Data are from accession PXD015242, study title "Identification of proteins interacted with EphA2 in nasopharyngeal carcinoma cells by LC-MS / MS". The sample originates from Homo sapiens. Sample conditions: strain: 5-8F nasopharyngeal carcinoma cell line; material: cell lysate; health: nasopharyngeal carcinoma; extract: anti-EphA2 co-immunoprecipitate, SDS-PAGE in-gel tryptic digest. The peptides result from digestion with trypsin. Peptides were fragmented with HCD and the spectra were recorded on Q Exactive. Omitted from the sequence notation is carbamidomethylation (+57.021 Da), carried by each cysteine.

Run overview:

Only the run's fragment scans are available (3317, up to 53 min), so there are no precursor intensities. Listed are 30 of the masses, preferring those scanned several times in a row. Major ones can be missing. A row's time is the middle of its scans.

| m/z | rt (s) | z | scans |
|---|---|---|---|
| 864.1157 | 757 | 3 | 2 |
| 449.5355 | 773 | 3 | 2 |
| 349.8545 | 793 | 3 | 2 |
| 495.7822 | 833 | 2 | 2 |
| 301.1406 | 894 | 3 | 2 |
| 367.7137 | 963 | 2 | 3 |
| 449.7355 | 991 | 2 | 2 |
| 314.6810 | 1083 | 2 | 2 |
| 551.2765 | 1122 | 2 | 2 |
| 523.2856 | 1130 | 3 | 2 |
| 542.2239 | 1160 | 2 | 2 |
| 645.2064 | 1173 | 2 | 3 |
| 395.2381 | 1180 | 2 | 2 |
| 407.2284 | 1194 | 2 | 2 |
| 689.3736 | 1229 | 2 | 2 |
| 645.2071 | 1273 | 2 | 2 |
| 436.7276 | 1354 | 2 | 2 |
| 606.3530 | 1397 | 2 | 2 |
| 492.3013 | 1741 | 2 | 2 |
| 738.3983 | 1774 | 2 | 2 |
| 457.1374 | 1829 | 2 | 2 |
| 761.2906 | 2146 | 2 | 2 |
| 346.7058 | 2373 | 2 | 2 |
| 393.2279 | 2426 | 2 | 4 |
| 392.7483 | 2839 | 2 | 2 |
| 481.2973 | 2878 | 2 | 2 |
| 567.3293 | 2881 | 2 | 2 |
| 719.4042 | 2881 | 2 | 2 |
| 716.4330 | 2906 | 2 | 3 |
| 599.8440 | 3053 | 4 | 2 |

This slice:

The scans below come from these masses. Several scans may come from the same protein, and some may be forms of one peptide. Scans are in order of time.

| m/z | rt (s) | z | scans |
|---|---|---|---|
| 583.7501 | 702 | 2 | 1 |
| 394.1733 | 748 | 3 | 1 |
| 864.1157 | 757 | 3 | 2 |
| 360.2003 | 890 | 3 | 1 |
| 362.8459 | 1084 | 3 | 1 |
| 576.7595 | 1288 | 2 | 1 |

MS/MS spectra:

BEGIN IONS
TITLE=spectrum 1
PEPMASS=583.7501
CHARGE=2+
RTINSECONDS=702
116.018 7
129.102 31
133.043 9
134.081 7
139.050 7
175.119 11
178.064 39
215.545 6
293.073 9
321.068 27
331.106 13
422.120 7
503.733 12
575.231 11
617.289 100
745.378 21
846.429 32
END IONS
Peptide: CCTKPESER, probability 99%
Protein: Albumin (ALB, P02769, Bos taurus), a common contaminant
Peaks accounted for:
617.289 → y5
846.429 → y7
321.068 → b2
745.378 → y6
503.733 → y8 2+
575.231 → p-NH3 2+
175.119 → y1
133.043 → a1
293.073 → a2
422.120 → b3

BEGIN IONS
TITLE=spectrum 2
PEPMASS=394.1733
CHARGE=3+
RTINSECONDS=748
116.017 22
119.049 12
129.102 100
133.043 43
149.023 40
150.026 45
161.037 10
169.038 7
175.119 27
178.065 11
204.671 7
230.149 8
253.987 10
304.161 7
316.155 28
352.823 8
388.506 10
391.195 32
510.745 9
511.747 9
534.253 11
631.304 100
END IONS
Compared with scan 1, this peptide measures about 14.01 Da heavier. Shared peaks include scan 1's y1. Shifted by that mass, divided by the ion's charge: scan 1's y5 to 631.304, y8 2+ to 510.745.
Peptide: CCTKPE(me)SER, probability 90%
Protein: Albumin (ALB, P02769, Bos taurus), a common contaminant
Peaks accounted for:
631.304 → y5
133.043 → a1
391.195 → y3
316.155 → y5 2+
175.119 → y1
534.253 → y4
510.745 → y8 2+
230.149 → int TK
304.161 → y2

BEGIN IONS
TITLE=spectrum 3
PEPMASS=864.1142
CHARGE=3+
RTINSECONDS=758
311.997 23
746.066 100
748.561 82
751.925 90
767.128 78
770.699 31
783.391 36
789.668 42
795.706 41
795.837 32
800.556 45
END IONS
Peptide: none found

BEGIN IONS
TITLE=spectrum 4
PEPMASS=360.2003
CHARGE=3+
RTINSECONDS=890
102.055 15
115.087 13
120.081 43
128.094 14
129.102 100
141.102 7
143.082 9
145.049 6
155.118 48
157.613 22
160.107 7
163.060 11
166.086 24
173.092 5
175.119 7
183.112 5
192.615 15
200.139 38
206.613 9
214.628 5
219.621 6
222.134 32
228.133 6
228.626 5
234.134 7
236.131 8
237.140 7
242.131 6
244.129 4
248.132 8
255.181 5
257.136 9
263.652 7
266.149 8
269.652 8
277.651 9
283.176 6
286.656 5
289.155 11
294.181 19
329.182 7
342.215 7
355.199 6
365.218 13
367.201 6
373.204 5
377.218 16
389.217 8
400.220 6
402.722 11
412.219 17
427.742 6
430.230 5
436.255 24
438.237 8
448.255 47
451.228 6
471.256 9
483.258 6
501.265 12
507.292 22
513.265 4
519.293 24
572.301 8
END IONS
Peptide: unknown

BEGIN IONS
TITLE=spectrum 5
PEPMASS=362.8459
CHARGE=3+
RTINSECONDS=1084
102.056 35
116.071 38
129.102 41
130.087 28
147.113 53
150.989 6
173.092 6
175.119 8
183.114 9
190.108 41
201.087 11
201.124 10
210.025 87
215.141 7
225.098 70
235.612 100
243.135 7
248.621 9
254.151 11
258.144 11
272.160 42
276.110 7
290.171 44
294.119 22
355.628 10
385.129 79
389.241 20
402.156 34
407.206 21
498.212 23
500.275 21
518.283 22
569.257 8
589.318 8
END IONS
Peptide: SHCIAEVE(me)K, probability 90%
Protein: Albumin (ALB, P02769, Bos taurus), a common contaminant
Peaks accounted for:
385.129 → b3
225.098 → b2
147.113 → y1
290.171 → y2
272.160 → y2-H2O
129.102 → y1-H2O
102.056 → immonium E
130.087 → y1-NH3
498.212 → b4
518.283 → y4
500.275 → y4-H2O
389.241 → y3
201.087 → int AE
589.318 → y5
243.135 → int VE(me)
215.141 → int VE(me)-CO
173.092 → int AE-CO

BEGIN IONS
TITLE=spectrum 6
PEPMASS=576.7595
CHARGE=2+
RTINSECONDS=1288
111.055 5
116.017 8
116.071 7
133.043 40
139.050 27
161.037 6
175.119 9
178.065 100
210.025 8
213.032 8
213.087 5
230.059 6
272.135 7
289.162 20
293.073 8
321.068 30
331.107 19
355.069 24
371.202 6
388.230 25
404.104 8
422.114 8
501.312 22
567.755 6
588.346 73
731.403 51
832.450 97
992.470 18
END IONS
Peptide: CCTE(me)SLVNR, probability 90%
Protein: Albumin (ALB, P02769, Bos taurus), a common contaminant
Peaks accounted for:
832.450 → y7
588.346 → y5
731.403 → y6
133.043 → a1
321.068 → b2
388.230 → y3
501.312 → y4
289.162 → y2
992.470 → y8
175.119 → y1
422.114 → b3
404.104 → b3-H2O
293.073 → a2
272.135 → y2-NH3
567.755 → p-H2O 2+
371.202 → y3-NH3

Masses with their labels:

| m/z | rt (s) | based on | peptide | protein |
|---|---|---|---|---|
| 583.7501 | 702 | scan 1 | CCTKPESER | ALB of Bos taurus, a contaminant |
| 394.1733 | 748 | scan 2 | CCTKPE(me)SER | ALB of Bos taurus, a contaminant |
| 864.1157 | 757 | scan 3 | unknown | - |
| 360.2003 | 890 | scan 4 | unknown | - |
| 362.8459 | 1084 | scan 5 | SHCIAEVE(me)K | ALB of Bos taurus, a contaminant |
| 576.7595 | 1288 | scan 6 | CCTE(me)SLVNR | ALB of Bos taurus, a contaminant |

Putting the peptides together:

- Scans 1, 2, 5 and 6: 3 peptides of Albumin (ALB, P02769, Bos taurus), a common contaminant. These scans cover residues 310-318, 460-468 and 499-507 of its 607 residues.